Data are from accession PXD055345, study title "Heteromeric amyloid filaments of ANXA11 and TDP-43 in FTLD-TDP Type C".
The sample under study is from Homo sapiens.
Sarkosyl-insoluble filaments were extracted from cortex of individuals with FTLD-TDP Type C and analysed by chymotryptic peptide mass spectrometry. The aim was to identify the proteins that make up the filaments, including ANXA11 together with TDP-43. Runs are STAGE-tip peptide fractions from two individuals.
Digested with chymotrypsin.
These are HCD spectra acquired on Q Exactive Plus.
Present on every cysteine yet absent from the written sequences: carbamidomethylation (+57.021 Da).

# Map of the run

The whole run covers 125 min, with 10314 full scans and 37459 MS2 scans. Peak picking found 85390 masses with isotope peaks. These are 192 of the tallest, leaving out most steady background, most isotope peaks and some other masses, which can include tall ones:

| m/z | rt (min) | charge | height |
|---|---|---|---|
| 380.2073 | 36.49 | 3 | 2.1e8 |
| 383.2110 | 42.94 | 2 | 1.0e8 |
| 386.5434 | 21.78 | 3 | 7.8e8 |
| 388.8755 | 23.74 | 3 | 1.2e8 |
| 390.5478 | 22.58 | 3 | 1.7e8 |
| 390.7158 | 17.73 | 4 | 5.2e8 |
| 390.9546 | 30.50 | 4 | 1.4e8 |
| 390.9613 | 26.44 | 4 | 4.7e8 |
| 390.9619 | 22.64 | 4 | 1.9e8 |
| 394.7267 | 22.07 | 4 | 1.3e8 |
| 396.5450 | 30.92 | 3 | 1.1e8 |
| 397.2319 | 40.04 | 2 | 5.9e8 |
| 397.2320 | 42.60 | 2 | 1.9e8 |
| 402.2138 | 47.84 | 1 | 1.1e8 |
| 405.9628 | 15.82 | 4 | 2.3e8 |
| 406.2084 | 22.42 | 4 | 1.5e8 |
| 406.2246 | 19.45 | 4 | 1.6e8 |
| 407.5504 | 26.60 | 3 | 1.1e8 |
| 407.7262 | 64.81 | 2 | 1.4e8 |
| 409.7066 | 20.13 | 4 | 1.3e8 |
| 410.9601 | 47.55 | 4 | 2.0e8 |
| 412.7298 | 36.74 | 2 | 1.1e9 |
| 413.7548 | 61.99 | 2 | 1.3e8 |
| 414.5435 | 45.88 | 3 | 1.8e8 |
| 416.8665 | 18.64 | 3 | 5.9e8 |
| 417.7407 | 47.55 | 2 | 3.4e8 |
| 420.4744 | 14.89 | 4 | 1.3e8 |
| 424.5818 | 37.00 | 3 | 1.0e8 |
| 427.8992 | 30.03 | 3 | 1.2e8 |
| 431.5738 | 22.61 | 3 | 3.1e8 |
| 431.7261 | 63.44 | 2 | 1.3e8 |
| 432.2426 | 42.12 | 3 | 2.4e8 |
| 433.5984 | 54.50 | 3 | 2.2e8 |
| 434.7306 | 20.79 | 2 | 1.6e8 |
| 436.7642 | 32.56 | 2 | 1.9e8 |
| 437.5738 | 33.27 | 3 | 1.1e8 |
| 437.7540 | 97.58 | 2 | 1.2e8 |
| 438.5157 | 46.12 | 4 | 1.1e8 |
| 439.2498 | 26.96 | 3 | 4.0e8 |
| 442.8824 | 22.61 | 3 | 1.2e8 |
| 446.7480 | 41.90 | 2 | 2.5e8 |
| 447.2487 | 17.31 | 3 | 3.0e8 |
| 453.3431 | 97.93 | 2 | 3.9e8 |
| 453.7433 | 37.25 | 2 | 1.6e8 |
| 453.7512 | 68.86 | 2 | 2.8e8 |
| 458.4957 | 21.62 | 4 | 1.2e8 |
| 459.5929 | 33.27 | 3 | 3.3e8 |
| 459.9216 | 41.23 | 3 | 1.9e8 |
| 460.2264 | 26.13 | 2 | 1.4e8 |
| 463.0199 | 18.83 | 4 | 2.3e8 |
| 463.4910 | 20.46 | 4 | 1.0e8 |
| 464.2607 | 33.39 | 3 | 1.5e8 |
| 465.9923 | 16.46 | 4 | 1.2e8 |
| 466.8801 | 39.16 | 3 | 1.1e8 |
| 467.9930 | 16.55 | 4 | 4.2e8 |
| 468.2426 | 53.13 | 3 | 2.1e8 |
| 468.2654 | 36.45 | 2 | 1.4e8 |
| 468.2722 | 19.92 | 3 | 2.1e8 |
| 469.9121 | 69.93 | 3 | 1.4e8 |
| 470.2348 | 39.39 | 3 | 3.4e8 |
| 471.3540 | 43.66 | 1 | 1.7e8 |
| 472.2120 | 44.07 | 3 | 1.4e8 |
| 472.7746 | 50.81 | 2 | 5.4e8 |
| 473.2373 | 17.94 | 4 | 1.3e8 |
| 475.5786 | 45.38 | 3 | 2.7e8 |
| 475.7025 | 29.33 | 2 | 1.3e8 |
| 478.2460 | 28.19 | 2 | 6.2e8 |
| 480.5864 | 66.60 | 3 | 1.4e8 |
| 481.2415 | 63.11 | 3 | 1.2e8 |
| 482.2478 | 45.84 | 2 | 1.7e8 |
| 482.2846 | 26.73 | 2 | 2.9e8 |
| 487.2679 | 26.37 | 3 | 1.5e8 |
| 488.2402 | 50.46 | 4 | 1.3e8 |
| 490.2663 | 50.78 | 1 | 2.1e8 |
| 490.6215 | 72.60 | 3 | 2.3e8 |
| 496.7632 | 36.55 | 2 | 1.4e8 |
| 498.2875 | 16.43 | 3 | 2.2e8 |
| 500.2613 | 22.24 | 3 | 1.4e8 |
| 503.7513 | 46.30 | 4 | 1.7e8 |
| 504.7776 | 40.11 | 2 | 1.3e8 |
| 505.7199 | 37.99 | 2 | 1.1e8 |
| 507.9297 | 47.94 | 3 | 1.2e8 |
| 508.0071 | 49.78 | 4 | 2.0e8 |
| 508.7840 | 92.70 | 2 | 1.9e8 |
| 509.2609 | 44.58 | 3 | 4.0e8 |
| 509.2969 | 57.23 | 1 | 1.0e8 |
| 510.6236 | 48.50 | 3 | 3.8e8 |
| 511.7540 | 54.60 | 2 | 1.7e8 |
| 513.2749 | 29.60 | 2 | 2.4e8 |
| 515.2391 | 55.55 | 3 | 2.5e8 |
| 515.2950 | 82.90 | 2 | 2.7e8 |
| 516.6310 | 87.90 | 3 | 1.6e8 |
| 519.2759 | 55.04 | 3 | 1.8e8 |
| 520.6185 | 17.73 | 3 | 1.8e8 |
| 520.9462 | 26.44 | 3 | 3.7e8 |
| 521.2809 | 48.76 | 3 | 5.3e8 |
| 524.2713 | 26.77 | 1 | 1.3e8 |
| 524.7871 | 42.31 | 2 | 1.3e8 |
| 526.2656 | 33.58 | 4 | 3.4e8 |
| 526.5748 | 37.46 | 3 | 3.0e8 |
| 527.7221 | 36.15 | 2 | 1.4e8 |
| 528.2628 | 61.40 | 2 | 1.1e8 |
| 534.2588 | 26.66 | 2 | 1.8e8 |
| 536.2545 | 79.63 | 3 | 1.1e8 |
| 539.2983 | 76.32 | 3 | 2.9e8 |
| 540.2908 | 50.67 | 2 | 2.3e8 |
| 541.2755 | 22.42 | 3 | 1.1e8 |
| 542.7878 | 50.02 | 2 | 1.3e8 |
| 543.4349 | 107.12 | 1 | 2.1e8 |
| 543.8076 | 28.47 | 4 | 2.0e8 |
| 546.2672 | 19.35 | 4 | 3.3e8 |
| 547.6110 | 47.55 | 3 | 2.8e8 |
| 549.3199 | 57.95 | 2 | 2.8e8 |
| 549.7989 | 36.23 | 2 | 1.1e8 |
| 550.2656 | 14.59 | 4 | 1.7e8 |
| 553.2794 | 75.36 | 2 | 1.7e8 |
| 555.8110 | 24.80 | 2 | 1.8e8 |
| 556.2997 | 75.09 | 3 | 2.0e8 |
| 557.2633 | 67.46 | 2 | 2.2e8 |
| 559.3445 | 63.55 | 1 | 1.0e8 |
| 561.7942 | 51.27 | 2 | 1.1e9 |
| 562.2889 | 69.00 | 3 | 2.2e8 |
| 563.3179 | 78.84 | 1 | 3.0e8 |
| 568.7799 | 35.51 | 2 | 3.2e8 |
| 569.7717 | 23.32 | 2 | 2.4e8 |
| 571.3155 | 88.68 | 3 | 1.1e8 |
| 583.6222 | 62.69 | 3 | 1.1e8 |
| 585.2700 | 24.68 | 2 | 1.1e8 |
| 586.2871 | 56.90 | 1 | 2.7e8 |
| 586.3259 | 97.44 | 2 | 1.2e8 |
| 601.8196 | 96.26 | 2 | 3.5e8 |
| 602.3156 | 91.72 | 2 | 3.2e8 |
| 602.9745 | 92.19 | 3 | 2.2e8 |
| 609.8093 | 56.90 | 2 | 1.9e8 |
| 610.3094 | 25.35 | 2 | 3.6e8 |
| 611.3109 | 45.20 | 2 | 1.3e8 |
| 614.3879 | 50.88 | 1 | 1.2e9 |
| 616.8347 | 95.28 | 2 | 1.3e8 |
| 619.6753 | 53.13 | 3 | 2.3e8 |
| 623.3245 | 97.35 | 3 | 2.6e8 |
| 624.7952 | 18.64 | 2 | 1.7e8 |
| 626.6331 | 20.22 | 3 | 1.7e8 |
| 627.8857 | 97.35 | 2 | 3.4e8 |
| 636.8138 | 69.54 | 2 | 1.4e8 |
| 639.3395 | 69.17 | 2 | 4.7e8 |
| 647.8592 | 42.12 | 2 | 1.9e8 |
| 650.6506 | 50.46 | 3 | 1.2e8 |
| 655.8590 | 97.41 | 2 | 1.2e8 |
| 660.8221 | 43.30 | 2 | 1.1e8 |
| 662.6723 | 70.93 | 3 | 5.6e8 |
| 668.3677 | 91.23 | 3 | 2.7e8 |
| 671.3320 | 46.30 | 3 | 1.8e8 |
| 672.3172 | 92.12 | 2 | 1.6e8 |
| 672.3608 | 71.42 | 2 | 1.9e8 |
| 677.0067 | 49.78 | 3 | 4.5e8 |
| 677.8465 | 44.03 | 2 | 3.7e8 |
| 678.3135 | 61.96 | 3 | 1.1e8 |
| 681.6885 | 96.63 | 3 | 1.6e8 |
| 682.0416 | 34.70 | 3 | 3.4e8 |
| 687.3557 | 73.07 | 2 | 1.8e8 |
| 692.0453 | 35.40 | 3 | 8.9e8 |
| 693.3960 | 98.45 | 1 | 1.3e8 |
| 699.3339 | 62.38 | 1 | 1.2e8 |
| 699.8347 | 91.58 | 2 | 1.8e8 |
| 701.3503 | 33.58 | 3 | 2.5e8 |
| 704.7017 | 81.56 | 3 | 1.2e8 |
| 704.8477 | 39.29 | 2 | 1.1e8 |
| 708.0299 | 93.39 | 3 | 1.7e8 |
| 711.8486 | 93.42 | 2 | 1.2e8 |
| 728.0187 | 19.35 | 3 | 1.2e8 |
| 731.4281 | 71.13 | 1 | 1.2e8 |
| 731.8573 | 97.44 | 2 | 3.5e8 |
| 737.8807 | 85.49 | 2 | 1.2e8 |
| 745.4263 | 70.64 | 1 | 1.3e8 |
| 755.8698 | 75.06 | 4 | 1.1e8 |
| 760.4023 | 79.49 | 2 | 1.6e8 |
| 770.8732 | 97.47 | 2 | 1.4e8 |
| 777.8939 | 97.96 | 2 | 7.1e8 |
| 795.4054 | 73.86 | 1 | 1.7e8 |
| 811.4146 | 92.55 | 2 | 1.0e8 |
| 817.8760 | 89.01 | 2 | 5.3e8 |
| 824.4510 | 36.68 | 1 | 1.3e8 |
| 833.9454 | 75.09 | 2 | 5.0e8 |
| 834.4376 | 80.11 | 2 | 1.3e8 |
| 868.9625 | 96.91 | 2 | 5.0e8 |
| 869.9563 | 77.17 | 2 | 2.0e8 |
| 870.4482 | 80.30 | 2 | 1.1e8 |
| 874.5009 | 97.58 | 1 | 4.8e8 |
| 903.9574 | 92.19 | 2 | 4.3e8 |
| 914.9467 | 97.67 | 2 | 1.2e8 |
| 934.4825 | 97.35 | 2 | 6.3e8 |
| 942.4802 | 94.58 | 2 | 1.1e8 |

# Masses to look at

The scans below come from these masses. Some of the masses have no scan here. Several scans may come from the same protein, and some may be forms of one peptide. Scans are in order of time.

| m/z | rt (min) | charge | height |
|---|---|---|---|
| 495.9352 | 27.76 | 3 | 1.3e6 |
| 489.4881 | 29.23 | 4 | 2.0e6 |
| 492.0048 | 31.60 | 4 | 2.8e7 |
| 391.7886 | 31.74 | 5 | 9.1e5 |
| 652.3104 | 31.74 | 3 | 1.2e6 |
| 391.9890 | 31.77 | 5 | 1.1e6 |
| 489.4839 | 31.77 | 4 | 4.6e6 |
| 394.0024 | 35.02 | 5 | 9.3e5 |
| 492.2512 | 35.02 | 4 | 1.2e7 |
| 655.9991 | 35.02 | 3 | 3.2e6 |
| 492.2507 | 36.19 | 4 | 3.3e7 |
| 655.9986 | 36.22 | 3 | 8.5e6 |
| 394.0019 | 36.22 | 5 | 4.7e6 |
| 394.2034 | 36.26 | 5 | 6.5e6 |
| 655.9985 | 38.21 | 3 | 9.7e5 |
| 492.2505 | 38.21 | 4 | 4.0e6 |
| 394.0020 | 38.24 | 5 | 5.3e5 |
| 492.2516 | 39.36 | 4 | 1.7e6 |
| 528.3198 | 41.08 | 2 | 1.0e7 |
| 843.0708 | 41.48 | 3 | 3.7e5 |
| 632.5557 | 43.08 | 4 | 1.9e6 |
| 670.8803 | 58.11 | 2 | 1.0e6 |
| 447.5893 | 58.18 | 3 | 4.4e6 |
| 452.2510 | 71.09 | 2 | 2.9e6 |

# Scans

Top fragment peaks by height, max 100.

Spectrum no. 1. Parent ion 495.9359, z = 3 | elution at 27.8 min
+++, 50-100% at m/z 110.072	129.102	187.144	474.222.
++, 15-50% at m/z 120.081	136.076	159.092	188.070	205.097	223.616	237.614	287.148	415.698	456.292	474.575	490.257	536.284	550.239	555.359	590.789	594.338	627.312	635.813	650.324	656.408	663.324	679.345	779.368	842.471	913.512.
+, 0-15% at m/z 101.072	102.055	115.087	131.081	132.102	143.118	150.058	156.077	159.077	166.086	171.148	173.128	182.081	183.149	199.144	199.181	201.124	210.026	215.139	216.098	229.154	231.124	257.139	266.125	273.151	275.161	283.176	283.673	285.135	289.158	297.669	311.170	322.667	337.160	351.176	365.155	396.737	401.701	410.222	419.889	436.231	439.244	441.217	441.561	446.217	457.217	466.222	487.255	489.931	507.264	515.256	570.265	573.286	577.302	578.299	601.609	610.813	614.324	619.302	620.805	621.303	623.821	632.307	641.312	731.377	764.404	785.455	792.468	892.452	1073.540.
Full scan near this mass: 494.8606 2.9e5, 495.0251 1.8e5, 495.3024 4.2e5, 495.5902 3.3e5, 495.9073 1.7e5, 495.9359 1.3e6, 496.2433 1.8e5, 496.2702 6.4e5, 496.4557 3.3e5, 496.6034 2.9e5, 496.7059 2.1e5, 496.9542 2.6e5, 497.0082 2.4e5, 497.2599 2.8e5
Matched peaks:
- immonium Q, 101.072
- immonium E, 102.055
- immonium H, 110.072
- y1, 132.102
- y2, 229.154
- b4++, 237.614
- b2, 266.125
- b5++, 287.148
- b6++, 322.667
- b3, 337.160
- b7++, 351.176
- b8++, 415.698
- int QAHV, 436.231
- y4, 456.292
- b9-H2O++, 457.217
- b9++, 466.222
- b4, 474.222
- precursor-H2O+++, 489.931
- precursor-NH3+++, 490.257
- y5, 555.359
- b5, 573.286
- b12-NH3++, 620.805
- y6, 656.408
- y7, 785.455
- y8, 842.471
- y9, 913.512
Peptide call: HQAHVAGETVARPL
ID confidence: 99%

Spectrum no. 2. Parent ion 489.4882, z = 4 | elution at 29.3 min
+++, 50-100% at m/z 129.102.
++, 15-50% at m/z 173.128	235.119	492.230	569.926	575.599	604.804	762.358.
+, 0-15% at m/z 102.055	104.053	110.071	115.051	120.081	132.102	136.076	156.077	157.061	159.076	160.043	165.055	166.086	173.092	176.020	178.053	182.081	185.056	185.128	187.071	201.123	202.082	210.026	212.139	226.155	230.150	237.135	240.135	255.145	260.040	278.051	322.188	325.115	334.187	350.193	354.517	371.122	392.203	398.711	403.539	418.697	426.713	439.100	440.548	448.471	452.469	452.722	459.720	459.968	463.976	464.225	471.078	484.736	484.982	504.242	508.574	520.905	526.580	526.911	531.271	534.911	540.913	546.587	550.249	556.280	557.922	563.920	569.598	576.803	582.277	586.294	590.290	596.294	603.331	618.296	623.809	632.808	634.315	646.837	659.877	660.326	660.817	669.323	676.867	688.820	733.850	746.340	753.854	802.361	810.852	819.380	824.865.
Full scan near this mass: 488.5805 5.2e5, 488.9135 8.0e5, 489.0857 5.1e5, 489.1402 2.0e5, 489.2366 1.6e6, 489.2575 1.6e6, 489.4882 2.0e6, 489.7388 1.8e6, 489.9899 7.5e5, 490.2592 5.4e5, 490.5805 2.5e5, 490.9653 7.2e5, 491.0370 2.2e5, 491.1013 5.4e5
Matched peaks:
- immonium E, 102.055
- immonium M, 104.053
- immonium F, 120.081
- y1, 166.086
- b2-H2O, 212.139
- b2, 230.150
- y2, 322.188
- y10+++, 403.539
- y7++, 426.713
- y16++++, 463.976
- y16++++ iso1, 464.225
- precursor-H2O++++, 484.736
- precursor-NH3++++, 484.982
- y8++, 492.230
- y13+++, 508.574
- y14+++, 546.587
- y9++, 556.280
- y15+++, 575.599
- y4, 582.277
- y10-NH3++, 596.294
- y10++, 604.804
- y16+++, 618.296
- y11-H2O++, 660.326
- y11-NH3++, 660.817
- y11++, 669.323
- y12++, 733.850
- b7, 746.340
- y13-NH3++, 753.854
- y13++, 762.358
- y14++, 819.380
Peptide call: TKSNGEEPKMGGRMERF isolated at M+1
ID confidence: 99%

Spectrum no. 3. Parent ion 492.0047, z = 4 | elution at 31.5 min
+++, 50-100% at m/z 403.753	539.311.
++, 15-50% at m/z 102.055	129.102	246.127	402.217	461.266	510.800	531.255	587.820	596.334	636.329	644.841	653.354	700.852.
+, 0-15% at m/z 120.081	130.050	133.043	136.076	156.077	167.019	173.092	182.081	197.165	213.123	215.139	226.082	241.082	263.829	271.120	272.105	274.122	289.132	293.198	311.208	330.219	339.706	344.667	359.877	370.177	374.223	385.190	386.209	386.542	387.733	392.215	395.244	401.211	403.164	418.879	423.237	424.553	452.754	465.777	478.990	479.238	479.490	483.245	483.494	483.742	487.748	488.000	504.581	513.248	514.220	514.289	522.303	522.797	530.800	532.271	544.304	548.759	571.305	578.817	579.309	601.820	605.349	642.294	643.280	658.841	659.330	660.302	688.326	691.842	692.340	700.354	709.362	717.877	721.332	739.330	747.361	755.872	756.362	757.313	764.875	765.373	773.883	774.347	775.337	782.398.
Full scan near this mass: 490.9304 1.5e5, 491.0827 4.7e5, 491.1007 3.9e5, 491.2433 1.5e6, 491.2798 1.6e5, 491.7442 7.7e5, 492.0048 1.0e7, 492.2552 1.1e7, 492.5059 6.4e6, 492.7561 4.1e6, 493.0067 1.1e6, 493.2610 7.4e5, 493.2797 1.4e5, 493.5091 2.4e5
Matched peaks:
- immonium E, 102.055
- immonium F, 120.081
- immonium C(cam), 133.043
- int CL-CO, 246.127
- b2-H2O, 271.120
- b2-NH3, 272.105
- int CL, 274.122
- b2, 289.132
- y5++, 339.706
- y9+++, 359.877
- a3, 374.223
- b3-NH3, 385.190
- y6-NH3++, 395.244
- b3, 402.217
- int CLE, 403.164
- y6++, 403.753
- y3, 423.237
- y7-NH3++, 452.754
- y7++, 461.266
- precursor-NH3++++, 487.748
- precursor-NH3++++ iso1, 488.000
- y8++, 510.800
- b4-H2O, 513.248
- y4, 522.303
- y9-NH3++, 530.800
- b4, 531.255
- y9++, 539.311
- y10-NH3++, 587.820
- y10++, 596.334
- b5-H2O, 642.294
- b5-NH3, 643.280
- y11-NH3++, 644.841
- y11++, 653.354
- b5, 660.302
- y12-NH3++, 709.362
- y12++, 717.877
- b6-NH3, 757.313
- y13-NH3++, 773.883
- b6, 774.347
- y13++, 782.398
Peptide call: KCLEENNGVDKRVTRF
ID confidence: 60%
Alternative assignments: KCIEENNGVDKRISRF 35%

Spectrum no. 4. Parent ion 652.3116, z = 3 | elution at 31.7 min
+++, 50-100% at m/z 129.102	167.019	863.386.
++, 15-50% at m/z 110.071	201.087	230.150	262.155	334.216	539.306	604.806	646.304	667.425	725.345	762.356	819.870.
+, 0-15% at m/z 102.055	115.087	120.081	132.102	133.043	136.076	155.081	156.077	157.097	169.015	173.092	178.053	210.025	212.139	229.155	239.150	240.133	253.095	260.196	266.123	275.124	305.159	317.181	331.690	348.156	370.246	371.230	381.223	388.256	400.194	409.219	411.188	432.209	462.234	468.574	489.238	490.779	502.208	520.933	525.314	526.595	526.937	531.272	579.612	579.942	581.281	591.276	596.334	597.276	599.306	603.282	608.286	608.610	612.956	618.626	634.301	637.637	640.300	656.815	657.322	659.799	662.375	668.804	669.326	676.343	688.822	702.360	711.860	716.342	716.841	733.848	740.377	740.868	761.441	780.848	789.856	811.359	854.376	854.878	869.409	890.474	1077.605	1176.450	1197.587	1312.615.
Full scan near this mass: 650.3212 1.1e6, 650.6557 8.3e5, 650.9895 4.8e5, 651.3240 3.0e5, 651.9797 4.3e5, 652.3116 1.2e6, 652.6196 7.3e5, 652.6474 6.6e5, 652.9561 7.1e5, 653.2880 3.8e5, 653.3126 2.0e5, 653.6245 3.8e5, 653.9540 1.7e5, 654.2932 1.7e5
Matched peaks:
- immonium E, 102.055
- immonium F, 120.081
- b2-H2O, 212.139
- b2, 230.150
- y2-NH3, 305.159
- b3, 317.181
- b4, 432.209
- y10++, 604.806
- y16+++, 618.626
- precursor-H2O+++, 646.304
- y11++, 669.326
- y12++, 733.848
- y13++, 762.356
- y14-NH3++, 811.359
- y14++, 819.870
- y15-H2O++, 854.376
- y15-NH3++, 854.878
- y15++, 863.386
Peptide call: TKSN(deam)GEEPKMGGRMERF
ID confidence: 90%

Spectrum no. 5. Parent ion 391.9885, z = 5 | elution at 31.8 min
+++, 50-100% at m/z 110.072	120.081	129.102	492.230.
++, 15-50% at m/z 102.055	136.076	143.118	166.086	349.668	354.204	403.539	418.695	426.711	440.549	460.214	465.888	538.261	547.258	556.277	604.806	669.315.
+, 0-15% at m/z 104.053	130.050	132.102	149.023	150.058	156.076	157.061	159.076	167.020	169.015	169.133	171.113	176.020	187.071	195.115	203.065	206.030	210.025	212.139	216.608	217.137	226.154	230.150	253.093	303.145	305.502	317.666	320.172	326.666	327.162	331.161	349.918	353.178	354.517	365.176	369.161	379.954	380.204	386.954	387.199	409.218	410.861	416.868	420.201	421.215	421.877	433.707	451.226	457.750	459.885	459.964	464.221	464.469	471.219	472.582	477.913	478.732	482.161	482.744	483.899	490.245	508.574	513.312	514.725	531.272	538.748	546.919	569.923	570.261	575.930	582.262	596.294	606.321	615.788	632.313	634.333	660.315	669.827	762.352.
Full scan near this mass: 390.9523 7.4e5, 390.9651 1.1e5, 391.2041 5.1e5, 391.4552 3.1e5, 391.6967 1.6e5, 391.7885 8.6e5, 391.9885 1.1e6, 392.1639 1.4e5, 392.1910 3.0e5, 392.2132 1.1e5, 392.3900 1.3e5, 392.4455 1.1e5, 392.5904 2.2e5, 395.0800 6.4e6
Matched peaks:
- immonium E, 102.055
- immonium M, 104.053
- immonium F, 120.081
- y1, 166.086
- b2-H2O, 212.139
- b4++, 216.608
- b2, 230.150
- int KSN(deam), 331.161
- y10+++, 403.539
- y7++, 426.711
- y3, 451.226
- b5-H2O, 471.219
- y8++, 492.230
- y13+++, 508.574
- y14+++, 546.919
- y14+++ iso1, 547.258
- y9++, 556.277
- y15+++, 575.930
- y4, 582.262
- y10-NH3++, 596.294
- y10++, 604.806
- y11-H2O++, 660.315
- y13++, 762.352
Peptide call: TKSN(deam)GEEPKMGGRMERF isolated at M+1
ID confidence: 90%

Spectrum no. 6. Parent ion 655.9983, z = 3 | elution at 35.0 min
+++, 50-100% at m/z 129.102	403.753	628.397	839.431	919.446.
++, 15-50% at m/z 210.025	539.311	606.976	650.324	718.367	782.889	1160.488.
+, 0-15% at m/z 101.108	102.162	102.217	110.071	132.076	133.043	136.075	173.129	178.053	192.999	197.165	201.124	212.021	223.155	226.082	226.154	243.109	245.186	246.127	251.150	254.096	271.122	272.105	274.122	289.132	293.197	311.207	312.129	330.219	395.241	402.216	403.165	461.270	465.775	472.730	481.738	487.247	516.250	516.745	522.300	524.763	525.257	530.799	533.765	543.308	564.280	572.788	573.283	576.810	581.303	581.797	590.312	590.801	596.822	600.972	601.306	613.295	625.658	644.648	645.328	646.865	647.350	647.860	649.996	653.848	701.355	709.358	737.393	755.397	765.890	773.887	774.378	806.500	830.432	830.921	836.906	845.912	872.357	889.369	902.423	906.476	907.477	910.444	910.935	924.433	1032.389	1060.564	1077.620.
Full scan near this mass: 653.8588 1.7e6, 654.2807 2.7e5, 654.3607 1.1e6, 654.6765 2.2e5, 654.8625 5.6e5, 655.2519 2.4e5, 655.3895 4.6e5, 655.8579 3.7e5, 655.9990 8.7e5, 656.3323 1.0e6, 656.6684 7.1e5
Matched peaks:
- a1, 101.108
- immonium C(cam), 133.043
- int VT-CO, 173.129
- int VT, 201.124
- int CL-CO, 246.127
- b2-H2O, 271.122
- b2-NH3, 272.105
- int CL, 274.122
- b2, 289.132
- y6-NH3++, 395.241
- b3, 402.216
- int CLE, 403.165
- y6++, 403.753
- y7++, 461.270
- y4, 522.300
- y9-NH3++, 530.799
- y9++, 539.311
- y10++, 596.822
- y15+++, 613.295
- y11-NH3++, 645.328
- precursor-H2O+++, 649.996
- precursor-NH3+++, 650.324
- y11++, 653.848
- y12-H2O++, 709.358
- y12++, 718.367
- y13-H2O++, 773.887
- y13-NH3++, 774.378
- y13++, 782.889
- y6, 806.500
- y14-H2O++, 830.432
- y14-NH3++, 830.921
- y14++, 839.431
- b7, 889.369
- y15-H2O++, 910.444
- y15-NH3++, 910.935
- y15++, 919.446
- y9, 1077.620
- b10, 1160.488
Peptide call: KCLEENN(deam)GVDKRVTRF
ID confidence: 99%

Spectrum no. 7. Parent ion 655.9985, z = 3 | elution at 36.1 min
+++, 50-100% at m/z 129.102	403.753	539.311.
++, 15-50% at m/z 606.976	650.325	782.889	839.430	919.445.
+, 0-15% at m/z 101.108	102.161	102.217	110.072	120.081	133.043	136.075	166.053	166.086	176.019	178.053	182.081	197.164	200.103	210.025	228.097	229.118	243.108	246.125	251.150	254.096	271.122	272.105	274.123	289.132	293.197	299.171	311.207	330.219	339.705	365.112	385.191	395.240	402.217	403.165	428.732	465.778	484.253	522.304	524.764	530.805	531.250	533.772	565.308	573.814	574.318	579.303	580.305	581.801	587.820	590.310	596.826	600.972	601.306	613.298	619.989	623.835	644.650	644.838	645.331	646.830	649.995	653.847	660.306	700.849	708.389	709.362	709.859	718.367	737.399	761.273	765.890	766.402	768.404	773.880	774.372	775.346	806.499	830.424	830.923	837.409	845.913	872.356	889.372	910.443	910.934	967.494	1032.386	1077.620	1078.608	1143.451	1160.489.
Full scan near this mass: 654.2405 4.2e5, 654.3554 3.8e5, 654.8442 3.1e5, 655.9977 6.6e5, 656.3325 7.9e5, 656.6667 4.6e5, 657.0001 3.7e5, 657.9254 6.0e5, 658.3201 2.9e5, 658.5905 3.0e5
The same precursor as scan 6. The peaks in common include scan 6's y9++, y10++, y11++, y12++, y13++, y14++, y15++ and y15+++.
Matched peaks:
- a1, 101.108
- immonium F, 120.081
- immonium C(cam), 133.043
- y1, 166.086
- int CL-CO, 246.125
- b2-H2O, 271.122
- b2-NH3, 272.105
- int CL, 274.123
- b2, 289.132
- y5++, 339.705
- b3-NH3, 385.191
- y6-NH3++, 395.240
- b3, 402.217
- int CLE, 403.165
- y6++, 403.753
- y4, 522.304
- y9++, 539.311
- y10-H2O++, 587.820
- y10++, 596.826
- y15+++, 613.298
- y11-H2O++, 644.838
- y11-NH3++, 645.331
- precursor-H2O+++, 649.995
- precursor-NH3+++, 650.325
- y11++, 653.847
- b5, 660.306
- y12-H2O++, 709.362
- y12-NH3++, 709.859
- y12++, 718.367
- y13-H2O++, 773.880
- y13-NH3++, 774.372
- y13++, 782.889
- y6, 806.499
- y14-H2O++, 830.424
- y14-NH3++, 830.923
- y14++, 839.430
- b7, 889.372
- y15-H2O++, 910.443
- y15-NH3++, 910.934
- y15++, 919.445
- y9, 1077.620
- b10-NH3, 1143.451
- b10, 1160.489
Peptide call: KCLEENN(deam)GVDKRVTRF
ID confidence: 99%

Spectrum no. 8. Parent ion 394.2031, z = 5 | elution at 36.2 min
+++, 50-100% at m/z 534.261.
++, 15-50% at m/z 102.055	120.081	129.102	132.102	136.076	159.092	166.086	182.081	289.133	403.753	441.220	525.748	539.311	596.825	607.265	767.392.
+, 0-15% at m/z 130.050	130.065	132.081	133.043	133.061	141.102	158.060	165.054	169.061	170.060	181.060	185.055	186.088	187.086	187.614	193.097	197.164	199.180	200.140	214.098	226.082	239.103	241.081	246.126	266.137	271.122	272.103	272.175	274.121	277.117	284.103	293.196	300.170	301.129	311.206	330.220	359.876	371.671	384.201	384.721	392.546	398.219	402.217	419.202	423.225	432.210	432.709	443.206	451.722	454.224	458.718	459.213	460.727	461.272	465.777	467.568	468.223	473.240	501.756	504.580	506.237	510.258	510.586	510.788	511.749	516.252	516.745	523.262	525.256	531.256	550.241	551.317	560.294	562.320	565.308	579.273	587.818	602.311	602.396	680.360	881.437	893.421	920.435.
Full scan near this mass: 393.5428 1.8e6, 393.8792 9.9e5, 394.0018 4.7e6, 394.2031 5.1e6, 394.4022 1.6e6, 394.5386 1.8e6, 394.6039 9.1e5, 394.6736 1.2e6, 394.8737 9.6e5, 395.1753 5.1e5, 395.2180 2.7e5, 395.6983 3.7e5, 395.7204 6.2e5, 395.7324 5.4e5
Matched peaks:
- immonium E, 102.055
- immonium F, 120.081
- immonium C(cam), 133.043
- y1, 166.086
- b3-NH3++, 193.097
- b4++, 266.137
- b2-H2O, 271.122
- b2-NH3, 272.103
- b2, 289.133
- y9+++, 359.876
- y10+++, 398.219
- b3, 402.217
- y6++, 403.753
- b4, 531.256
- y9++, 539.311
- y10-H2O++, 587.818
- y10++, 596.825
Peptide call: KCLEENN(deam)GVDKRVTRF isolated at M+1
ID confidence: 90%

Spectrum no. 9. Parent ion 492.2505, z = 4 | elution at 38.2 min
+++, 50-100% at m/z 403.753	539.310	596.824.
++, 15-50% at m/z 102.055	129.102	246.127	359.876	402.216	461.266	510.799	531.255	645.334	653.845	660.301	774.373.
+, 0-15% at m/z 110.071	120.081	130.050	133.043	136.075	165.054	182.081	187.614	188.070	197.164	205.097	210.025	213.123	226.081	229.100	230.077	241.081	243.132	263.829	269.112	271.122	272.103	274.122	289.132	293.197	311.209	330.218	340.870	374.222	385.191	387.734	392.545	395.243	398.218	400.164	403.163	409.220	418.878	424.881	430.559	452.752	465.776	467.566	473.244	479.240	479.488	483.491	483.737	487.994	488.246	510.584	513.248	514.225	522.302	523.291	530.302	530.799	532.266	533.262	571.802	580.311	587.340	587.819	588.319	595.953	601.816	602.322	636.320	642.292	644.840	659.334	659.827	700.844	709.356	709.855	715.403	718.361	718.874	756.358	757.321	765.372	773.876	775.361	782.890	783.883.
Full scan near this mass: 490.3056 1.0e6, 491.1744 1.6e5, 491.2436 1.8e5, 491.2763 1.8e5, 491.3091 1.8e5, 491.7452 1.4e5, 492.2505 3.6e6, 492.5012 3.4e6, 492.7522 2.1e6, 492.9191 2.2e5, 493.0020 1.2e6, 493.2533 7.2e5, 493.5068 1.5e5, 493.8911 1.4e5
The same neutral mass as scan 6, in a different charge state, but 3 min later. The peaks in common include that scan's y4, y6++, y7++, y9++, y10++, y11++, y12++ and y13++.
Matched peaks:
- immonium E, 102.055
- immonium F, 120.081
- immonium C(cam), 133.043
- int NN(deam), 230.077
- int LE, 243.132
- int CL-CO, 246.127
- b2-H2O, 271.122
- b2-NH3, 272.103
- int CL, 274.122
- b2, 289.132
- y8+++, 340.870
- y9+++, 359.876
- a3, 374.222
- b3-NH3, 385.191
- y6-NH3++, 395.243
- y10+++, 398.218
- b3, 402.216
- int CLE, 403.163
- y6++, 403.753
- y7-NH3++, 452.752
- y7++, 461.266
- precursor-NH3++++, 487.994
- precursor-NH3++++ iso1, 488.246
- y8++, 510.799
- b4-H2O, 513.248
- y4, 522.302
- y9-H2O++, 530.302
- y9-NH3++, 530.799
- b4, 531.255
- y9++, 539.310
- y10-H2O++, 587.819
- y10-H2O++ iso1, 588.319
- y10++, 596.824
- b5-H2O, 642.292
- y11-H2O++, 644.840
- y11-NH3++, 645.334
- y11++, 653.845
- b5, 660.301
- y12-H2O++, 709.356
- y12-NH3++, 709.855
- y12++, 718.361
- b6-NH3, 757.321
- y13-H2O++, 773.876
- y13-NH3++, 774.373
- y13++, 782.890
Peptide call: KCLEENN(deam)GVDKRVTRF
ID confidence: 99%

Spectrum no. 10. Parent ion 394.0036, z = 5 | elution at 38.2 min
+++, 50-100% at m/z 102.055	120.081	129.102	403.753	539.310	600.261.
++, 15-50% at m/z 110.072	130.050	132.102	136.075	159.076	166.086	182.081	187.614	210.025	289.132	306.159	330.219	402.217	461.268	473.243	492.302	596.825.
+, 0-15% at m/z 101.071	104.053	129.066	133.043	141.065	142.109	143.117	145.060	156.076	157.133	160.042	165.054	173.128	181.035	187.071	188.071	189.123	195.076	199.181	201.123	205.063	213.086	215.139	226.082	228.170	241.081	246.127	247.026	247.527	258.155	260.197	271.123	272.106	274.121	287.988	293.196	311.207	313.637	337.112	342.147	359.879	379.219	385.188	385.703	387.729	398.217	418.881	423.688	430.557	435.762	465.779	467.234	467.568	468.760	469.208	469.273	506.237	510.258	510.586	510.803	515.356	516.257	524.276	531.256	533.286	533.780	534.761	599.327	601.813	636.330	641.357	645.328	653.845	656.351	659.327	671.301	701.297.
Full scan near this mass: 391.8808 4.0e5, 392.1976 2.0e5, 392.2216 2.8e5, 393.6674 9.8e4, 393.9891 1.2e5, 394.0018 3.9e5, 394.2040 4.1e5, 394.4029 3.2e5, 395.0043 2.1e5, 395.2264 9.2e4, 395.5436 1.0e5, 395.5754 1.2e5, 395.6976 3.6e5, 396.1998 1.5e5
Same neutral mass as scan 7, at another charge, but 2 min later. Recurring here: scan 7's b2, b3, y1, y6++, y9++, y10++ and y11++.
Matched peaks:
- immonium E, 102.055
- immonium F, 120.081
- immonium C(cam), 133.043
- y1, 166.086
- b2-H2O, 271.123
- b2-NH3, 272.106
- b2, 289.132
- y9+++, 359.879
- b3-NH3, 385.188
- y10+++, 398.217
- b3, 402.217
- y6++, 403.753
- y7++, 461.268
- y8++, 510.803
- b4, 531.256
- y9++, 539.310
- y10++, 596.825
- y11-NH3++, 645.328
- y11++, 653.845
Peptide call: KCLEENN(deam)GVDKRVTRF
ID confidence: 90%

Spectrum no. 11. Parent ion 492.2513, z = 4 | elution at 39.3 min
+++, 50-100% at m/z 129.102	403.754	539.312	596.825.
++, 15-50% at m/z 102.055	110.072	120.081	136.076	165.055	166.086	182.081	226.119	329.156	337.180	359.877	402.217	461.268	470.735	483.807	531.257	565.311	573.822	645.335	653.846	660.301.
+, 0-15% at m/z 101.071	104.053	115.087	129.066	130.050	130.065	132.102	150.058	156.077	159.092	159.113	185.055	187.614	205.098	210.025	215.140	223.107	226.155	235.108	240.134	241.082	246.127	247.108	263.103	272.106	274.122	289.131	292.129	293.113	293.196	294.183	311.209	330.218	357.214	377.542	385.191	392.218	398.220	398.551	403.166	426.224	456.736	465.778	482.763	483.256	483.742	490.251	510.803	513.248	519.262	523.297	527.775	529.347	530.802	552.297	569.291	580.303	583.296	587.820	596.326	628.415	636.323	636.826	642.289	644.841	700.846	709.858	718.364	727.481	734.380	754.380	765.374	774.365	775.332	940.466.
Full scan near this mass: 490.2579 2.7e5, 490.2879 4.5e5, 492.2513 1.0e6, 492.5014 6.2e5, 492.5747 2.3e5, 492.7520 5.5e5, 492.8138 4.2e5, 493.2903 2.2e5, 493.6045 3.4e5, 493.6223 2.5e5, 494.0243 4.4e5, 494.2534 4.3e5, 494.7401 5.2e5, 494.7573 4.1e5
The same neutral mass as scan 7, at another charge, but 3 min later. Shared peaks include that scan's b3, b5, y1, y6++, y9++, y10++, y11++ and y12++.
Matched peaks:
- immonium E, 102.055
- immonium F, 120.081
- y1, 166.086
- b2-NH3, 272.106
- b2, 289.131
- y9+++, 359.877
- b3-NH3, 385.191
- y10+++, 398.220
- y10+++ iso1, 398.551
- b3, 402.217
- int CLE, 403.166
- y6++, 403.754
- y7++, 461.268
- y8++, 510.803
- b4-H2O, 513.248
- y9-NH3++, 530.802
- b4, 531.257
- y9++, 539.312
- y10-H2O++, 587.820
- y10++, 596.825
- b5-H2O, 642.289
- y11-H2O++, 644.841
- y11-NH3++, 645.335
- y11++, 653.846
- b5, 660.301
- y12-NH3++, 709.858
- y12++, 718.364
Peptide call: KCLEENN(deam)GVDKRVTRF
ID confidence: 95%

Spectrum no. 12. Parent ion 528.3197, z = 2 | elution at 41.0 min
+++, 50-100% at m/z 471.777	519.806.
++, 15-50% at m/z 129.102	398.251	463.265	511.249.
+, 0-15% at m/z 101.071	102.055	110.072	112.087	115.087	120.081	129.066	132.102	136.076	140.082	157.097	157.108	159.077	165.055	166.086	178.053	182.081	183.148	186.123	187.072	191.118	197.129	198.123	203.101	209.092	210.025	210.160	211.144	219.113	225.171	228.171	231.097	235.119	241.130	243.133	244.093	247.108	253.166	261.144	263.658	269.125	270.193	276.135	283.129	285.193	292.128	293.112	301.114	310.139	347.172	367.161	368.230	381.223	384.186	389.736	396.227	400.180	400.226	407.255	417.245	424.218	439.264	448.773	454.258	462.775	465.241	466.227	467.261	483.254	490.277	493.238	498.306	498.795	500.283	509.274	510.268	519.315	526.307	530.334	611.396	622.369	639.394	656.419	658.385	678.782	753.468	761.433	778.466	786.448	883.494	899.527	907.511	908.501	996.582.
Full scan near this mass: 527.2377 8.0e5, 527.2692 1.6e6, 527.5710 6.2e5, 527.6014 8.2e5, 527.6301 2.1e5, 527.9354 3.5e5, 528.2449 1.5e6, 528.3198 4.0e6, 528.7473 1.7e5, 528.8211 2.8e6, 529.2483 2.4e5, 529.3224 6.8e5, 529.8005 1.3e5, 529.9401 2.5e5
Matched peaks: none
Peptide call: none found

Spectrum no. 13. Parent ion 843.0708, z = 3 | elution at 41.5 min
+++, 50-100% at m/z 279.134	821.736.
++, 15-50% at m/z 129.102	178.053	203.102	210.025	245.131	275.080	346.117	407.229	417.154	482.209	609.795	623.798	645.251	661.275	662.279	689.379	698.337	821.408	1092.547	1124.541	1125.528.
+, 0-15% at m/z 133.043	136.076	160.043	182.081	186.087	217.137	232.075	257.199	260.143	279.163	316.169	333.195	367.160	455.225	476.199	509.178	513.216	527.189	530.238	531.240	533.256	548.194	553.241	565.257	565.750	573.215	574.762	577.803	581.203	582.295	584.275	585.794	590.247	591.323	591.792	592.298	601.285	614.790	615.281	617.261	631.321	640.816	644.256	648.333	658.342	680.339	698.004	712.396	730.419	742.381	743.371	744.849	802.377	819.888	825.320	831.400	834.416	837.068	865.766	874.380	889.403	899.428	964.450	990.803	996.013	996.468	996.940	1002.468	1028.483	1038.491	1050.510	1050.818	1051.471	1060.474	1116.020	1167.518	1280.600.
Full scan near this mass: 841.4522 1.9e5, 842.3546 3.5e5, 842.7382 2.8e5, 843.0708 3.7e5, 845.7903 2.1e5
Matched peaks:
- immonium Y, 136.076
- y1, 182.081
- y2, 279.134
- y3, 407.229
- y7++, 455.225
- b10-H2O++, 565.257
- b10-NH3++, 565.750
- y9++, 584.275
- b11-H2O++, 614.790
- b11-NH3++, 615.281
- b11++, 623.798
- y10++, 640.816
- b12++, 680.339
- b6, 742.381
- b13++, 744.849
- precursor-CH4SO+++, 821.408
- precursor-CH4SO+++ iso1, 821.736
- precursor-NH3+++, 837.068
- b7, 889.403
- y8, 1038.491
- b18-H2O++, 1051.471
- b9, 1060.474
- b19-NH3++, 1116.020
- b19++, 1124.541
- y9, 1167.518
- y10, 1280.600
Peptide call: KNRDVEM(ox)GNSVIEENEMKKPY isolated at M+1
ID confidence: 99%

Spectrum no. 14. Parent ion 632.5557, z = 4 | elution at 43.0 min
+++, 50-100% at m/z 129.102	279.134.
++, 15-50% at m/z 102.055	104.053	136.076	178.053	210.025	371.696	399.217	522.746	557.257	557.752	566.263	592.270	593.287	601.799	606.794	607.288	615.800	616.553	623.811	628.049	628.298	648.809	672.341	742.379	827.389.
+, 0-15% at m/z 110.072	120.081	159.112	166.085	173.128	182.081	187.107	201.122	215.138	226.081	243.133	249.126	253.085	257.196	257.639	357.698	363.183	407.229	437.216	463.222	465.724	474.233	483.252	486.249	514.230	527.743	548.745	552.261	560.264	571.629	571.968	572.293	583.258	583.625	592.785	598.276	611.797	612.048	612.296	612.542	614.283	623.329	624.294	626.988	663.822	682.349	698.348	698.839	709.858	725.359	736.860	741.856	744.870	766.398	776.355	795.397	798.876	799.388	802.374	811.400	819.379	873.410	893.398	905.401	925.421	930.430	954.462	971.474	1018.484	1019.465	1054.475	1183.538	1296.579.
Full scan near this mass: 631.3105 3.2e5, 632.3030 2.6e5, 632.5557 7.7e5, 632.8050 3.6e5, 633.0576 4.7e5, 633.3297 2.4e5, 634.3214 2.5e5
Matched peaks:
- immonium E, 102.055
- immonium M, 104.053
- immonium Y, 136.076
- int SV-CO, 159.112
- y1, 182.081
- int SV, 187.107
- int IE-CO, 215.138
- int IE, 243.133
- b4-NH3++, 249.126
- int KK, 257.196
- b4++, 257.639
- y2, 279.134
- b6-NH3++, 363.183
- b6++, 371.696
- y3, 407.229
- b7++, 437.216
- y7++, 463.222
- b8++, 465.724
- b9-NH3++, 514.230
- b9++, 522.746
- y8++, 527.743
- b10-H2O++, 557.257
- b10-NH3++, 557.752
- y9-CH4SO++, 560.264
- b10++, 566.263
- y9-H2O++, 583.258
- y9++, 592.270
- b11-H2O++, 606.794
- b11-NH3++, 607.288
- b11++, 615.800
- precursor-NH3++++, 628.049
- precursor-NH3++++ iso1, 628.298
- y10++, 648.809
- b12-NH3++, 663.822
- b12++, 672.341
- y5, 682.349
- y11++, 698.348
- y12-CH4SO++, 709.858
- b6-NH3, 725.359
- b13++, 736.860
- y12++, 741.856
- b6, 742.379
- y14-CH4SO++, 795.397
- y13++, 798.876
- y6, 811.400
- y14++, 827.389
- b7, 873.410
- b8, 930.430
- y8, 1054.475
- y9, 1183.538
Peptide call: KNRDVEMGNSVIEENEM(ox)KKPY isolated at M+1
ID confidence: 99%

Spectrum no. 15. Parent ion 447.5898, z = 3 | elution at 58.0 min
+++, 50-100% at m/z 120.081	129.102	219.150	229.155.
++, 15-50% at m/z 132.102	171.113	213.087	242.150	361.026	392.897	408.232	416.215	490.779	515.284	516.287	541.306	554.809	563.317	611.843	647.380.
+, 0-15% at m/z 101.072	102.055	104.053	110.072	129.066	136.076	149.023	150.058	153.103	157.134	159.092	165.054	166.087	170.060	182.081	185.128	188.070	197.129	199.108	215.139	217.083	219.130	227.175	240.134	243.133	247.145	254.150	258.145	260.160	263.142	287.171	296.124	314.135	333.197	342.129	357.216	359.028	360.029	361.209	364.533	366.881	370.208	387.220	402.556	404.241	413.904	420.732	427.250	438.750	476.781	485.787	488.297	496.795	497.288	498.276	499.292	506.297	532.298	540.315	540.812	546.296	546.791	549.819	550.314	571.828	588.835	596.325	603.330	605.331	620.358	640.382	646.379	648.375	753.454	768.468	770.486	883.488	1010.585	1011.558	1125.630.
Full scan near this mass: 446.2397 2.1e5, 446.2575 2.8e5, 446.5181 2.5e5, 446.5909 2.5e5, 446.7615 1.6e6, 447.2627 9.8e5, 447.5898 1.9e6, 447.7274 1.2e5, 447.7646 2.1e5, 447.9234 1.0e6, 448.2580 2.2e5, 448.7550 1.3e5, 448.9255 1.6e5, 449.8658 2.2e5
Matched peaks:
- immonium Q, 101.072
- immonium E, 102.055
- y1, 132.102
- a2, 171.113
- b2, 199.108
- y2-H2O, 242.150
- y2-NH3, 243.133
- y2, 260.160
- b3-H2O, 296.124
- b3, 314.135
- int PDE, 342.129
- y3-H2O, 370.208
- y10+++, 413.904
- b7++, 420.732
- b9-H2O++, 532.298
- b9++, 541.306
- y9-NH3++, 563.317
- y9++, 571.828
- b10-H2O++, 596.325
- b10++, 605.331
- y10-NH3++, 611.843
- y10++, 620.358
- y5-NH3, 640.382
- y6-NH3, 753.454
- y6, 770.486
- y8-NH3, 1010.585
- y9-NH3, 1125.630
Peptide call: TPDEKLRLQQL
ID confidence: 99%

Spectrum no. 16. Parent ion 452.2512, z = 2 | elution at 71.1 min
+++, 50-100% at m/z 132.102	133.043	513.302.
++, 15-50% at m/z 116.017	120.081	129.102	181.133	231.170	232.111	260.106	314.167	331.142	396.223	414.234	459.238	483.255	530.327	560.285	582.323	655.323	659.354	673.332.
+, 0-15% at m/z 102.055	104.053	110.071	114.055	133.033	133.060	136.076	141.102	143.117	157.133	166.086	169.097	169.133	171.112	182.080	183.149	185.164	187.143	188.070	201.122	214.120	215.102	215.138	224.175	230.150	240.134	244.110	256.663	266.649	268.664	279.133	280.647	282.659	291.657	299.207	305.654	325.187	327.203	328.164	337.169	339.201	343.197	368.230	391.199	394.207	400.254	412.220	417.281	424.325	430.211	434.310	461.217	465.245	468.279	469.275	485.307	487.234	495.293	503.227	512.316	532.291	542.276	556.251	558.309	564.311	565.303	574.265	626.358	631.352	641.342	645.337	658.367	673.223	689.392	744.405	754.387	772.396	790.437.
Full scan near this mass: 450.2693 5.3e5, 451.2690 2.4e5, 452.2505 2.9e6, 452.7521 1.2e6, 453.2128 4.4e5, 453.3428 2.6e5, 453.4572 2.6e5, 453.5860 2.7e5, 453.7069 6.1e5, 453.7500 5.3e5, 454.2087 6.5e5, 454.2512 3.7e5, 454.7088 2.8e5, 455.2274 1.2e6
Matched peaks:
- b1, 114.055
- y1, 132.102
- immonium C(cam), 133.043
- b2, 215.102
- y2, 231.170
- int KAV, 299.207
- b3-H2O, 325.187
- b6-H2O++, 328.164
- int AVC, 331.142
- b6++, 337.169
- b3, 343.197
- y3, 391.199
- b4-H2O, 396.223
- int TKAV, 400.254
- b4, 414.234
- int AVCV, 430.211
- int KAVC, 459.238
- a5, 485.307
- b5-H2O, 495.293
- b5, 513.302
- a6, 645.337
- b6-H2O, 655.323
- b6, 673.332
- a7, 744.405
- b7-H2O, 754.387
- b7, 772.396
Peptide call: (ac)-ATKAVCVL
ID confidence: 99%

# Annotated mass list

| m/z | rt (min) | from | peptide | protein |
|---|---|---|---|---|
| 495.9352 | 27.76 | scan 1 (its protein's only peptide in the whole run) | HQAHVAGETVARPL | GAA (rests on one peptide) |
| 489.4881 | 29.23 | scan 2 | TKSNGEEPKMGGRMERF isolated at M+1 | SLC1A3 |
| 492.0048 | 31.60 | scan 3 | KCLEENNGVDKRVTRF (uncertain) | SLC1A3, if the peptide is right |
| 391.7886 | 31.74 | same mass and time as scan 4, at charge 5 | TKSN(deam)GEEPKMGGRMERF | SLC1A3 |
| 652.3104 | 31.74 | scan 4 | TKSN(deam)GEEPKMGGRMERF | SLC1A3 |
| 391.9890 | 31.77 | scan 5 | TKSN(deam)GEEPKMGGRMERF isolated at M+1 | SLC1A3 |
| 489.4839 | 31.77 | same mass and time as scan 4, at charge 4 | TKSN(deam)GEEPKMGGRMERF | SLC1A3 |
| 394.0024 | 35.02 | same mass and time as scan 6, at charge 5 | KCLEENN(deam)GVDKRVTRF | SLC1A3 |
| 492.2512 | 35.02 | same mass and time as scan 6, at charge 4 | KCLEENN(deam)GVDKRVTRF | SLC1A3 |
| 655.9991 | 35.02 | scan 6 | KCLEENN(deam)GVDKRVTRF | SLC1A3 |
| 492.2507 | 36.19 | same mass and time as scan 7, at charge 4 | KCLEENN(deam)GVDKRVTRF | SLC1A3 |
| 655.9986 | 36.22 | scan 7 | KCLEENN(deam)GVDKRVTRF | SLC1A3 |
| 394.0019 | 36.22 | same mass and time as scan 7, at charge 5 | KCLEENN(deam)GVDKRVTRF | SLC1A3 |
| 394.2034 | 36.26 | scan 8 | KCLEENN(deam)GVDKRVTRF isolated at M+1 | SLC1A3 |
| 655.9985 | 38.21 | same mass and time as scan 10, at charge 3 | KCLEENN(deam)GVDKRVTRF | SLC1A3 |
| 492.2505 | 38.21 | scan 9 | KCLEENN(deam)GVDKRVTRF | SLC1A3 |
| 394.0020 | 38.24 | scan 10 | KCLEENN(deam)GVDKRVTRF | SLC1A3 |
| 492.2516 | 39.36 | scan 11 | KCLEENN(deam)GVDKRVTRF | SLC1A3 |
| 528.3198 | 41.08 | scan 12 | unknown | - |
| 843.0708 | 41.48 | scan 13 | KNRDVEM(ox)GNSVIEENEMKKPY isolated at M+1 | SLC1A3 |
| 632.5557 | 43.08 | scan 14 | KNRDVEMGNSVIEENEM(ox)KKPY isolated at M+1 | SLC1A3 |
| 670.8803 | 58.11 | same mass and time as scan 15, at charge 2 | TPDEKLRLQQL | NDUFB6 |
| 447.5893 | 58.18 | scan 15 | TPDEKLRLQQL | NDUFB6 |
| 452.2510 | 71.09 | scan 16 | (ac)-ATKAVCVL | SOD1 |

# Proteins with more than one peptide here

- Scans 2, 4, 5, 6, 7, 8, 9, 10, 11, 13 and 14: 3 peptides of Excitatory amino acid transporter 1 (SLC1A3, P43003). These scans cover residues 2-18, 374-389 and 503-523 of its 542 residues. Scan 3 may belong here too.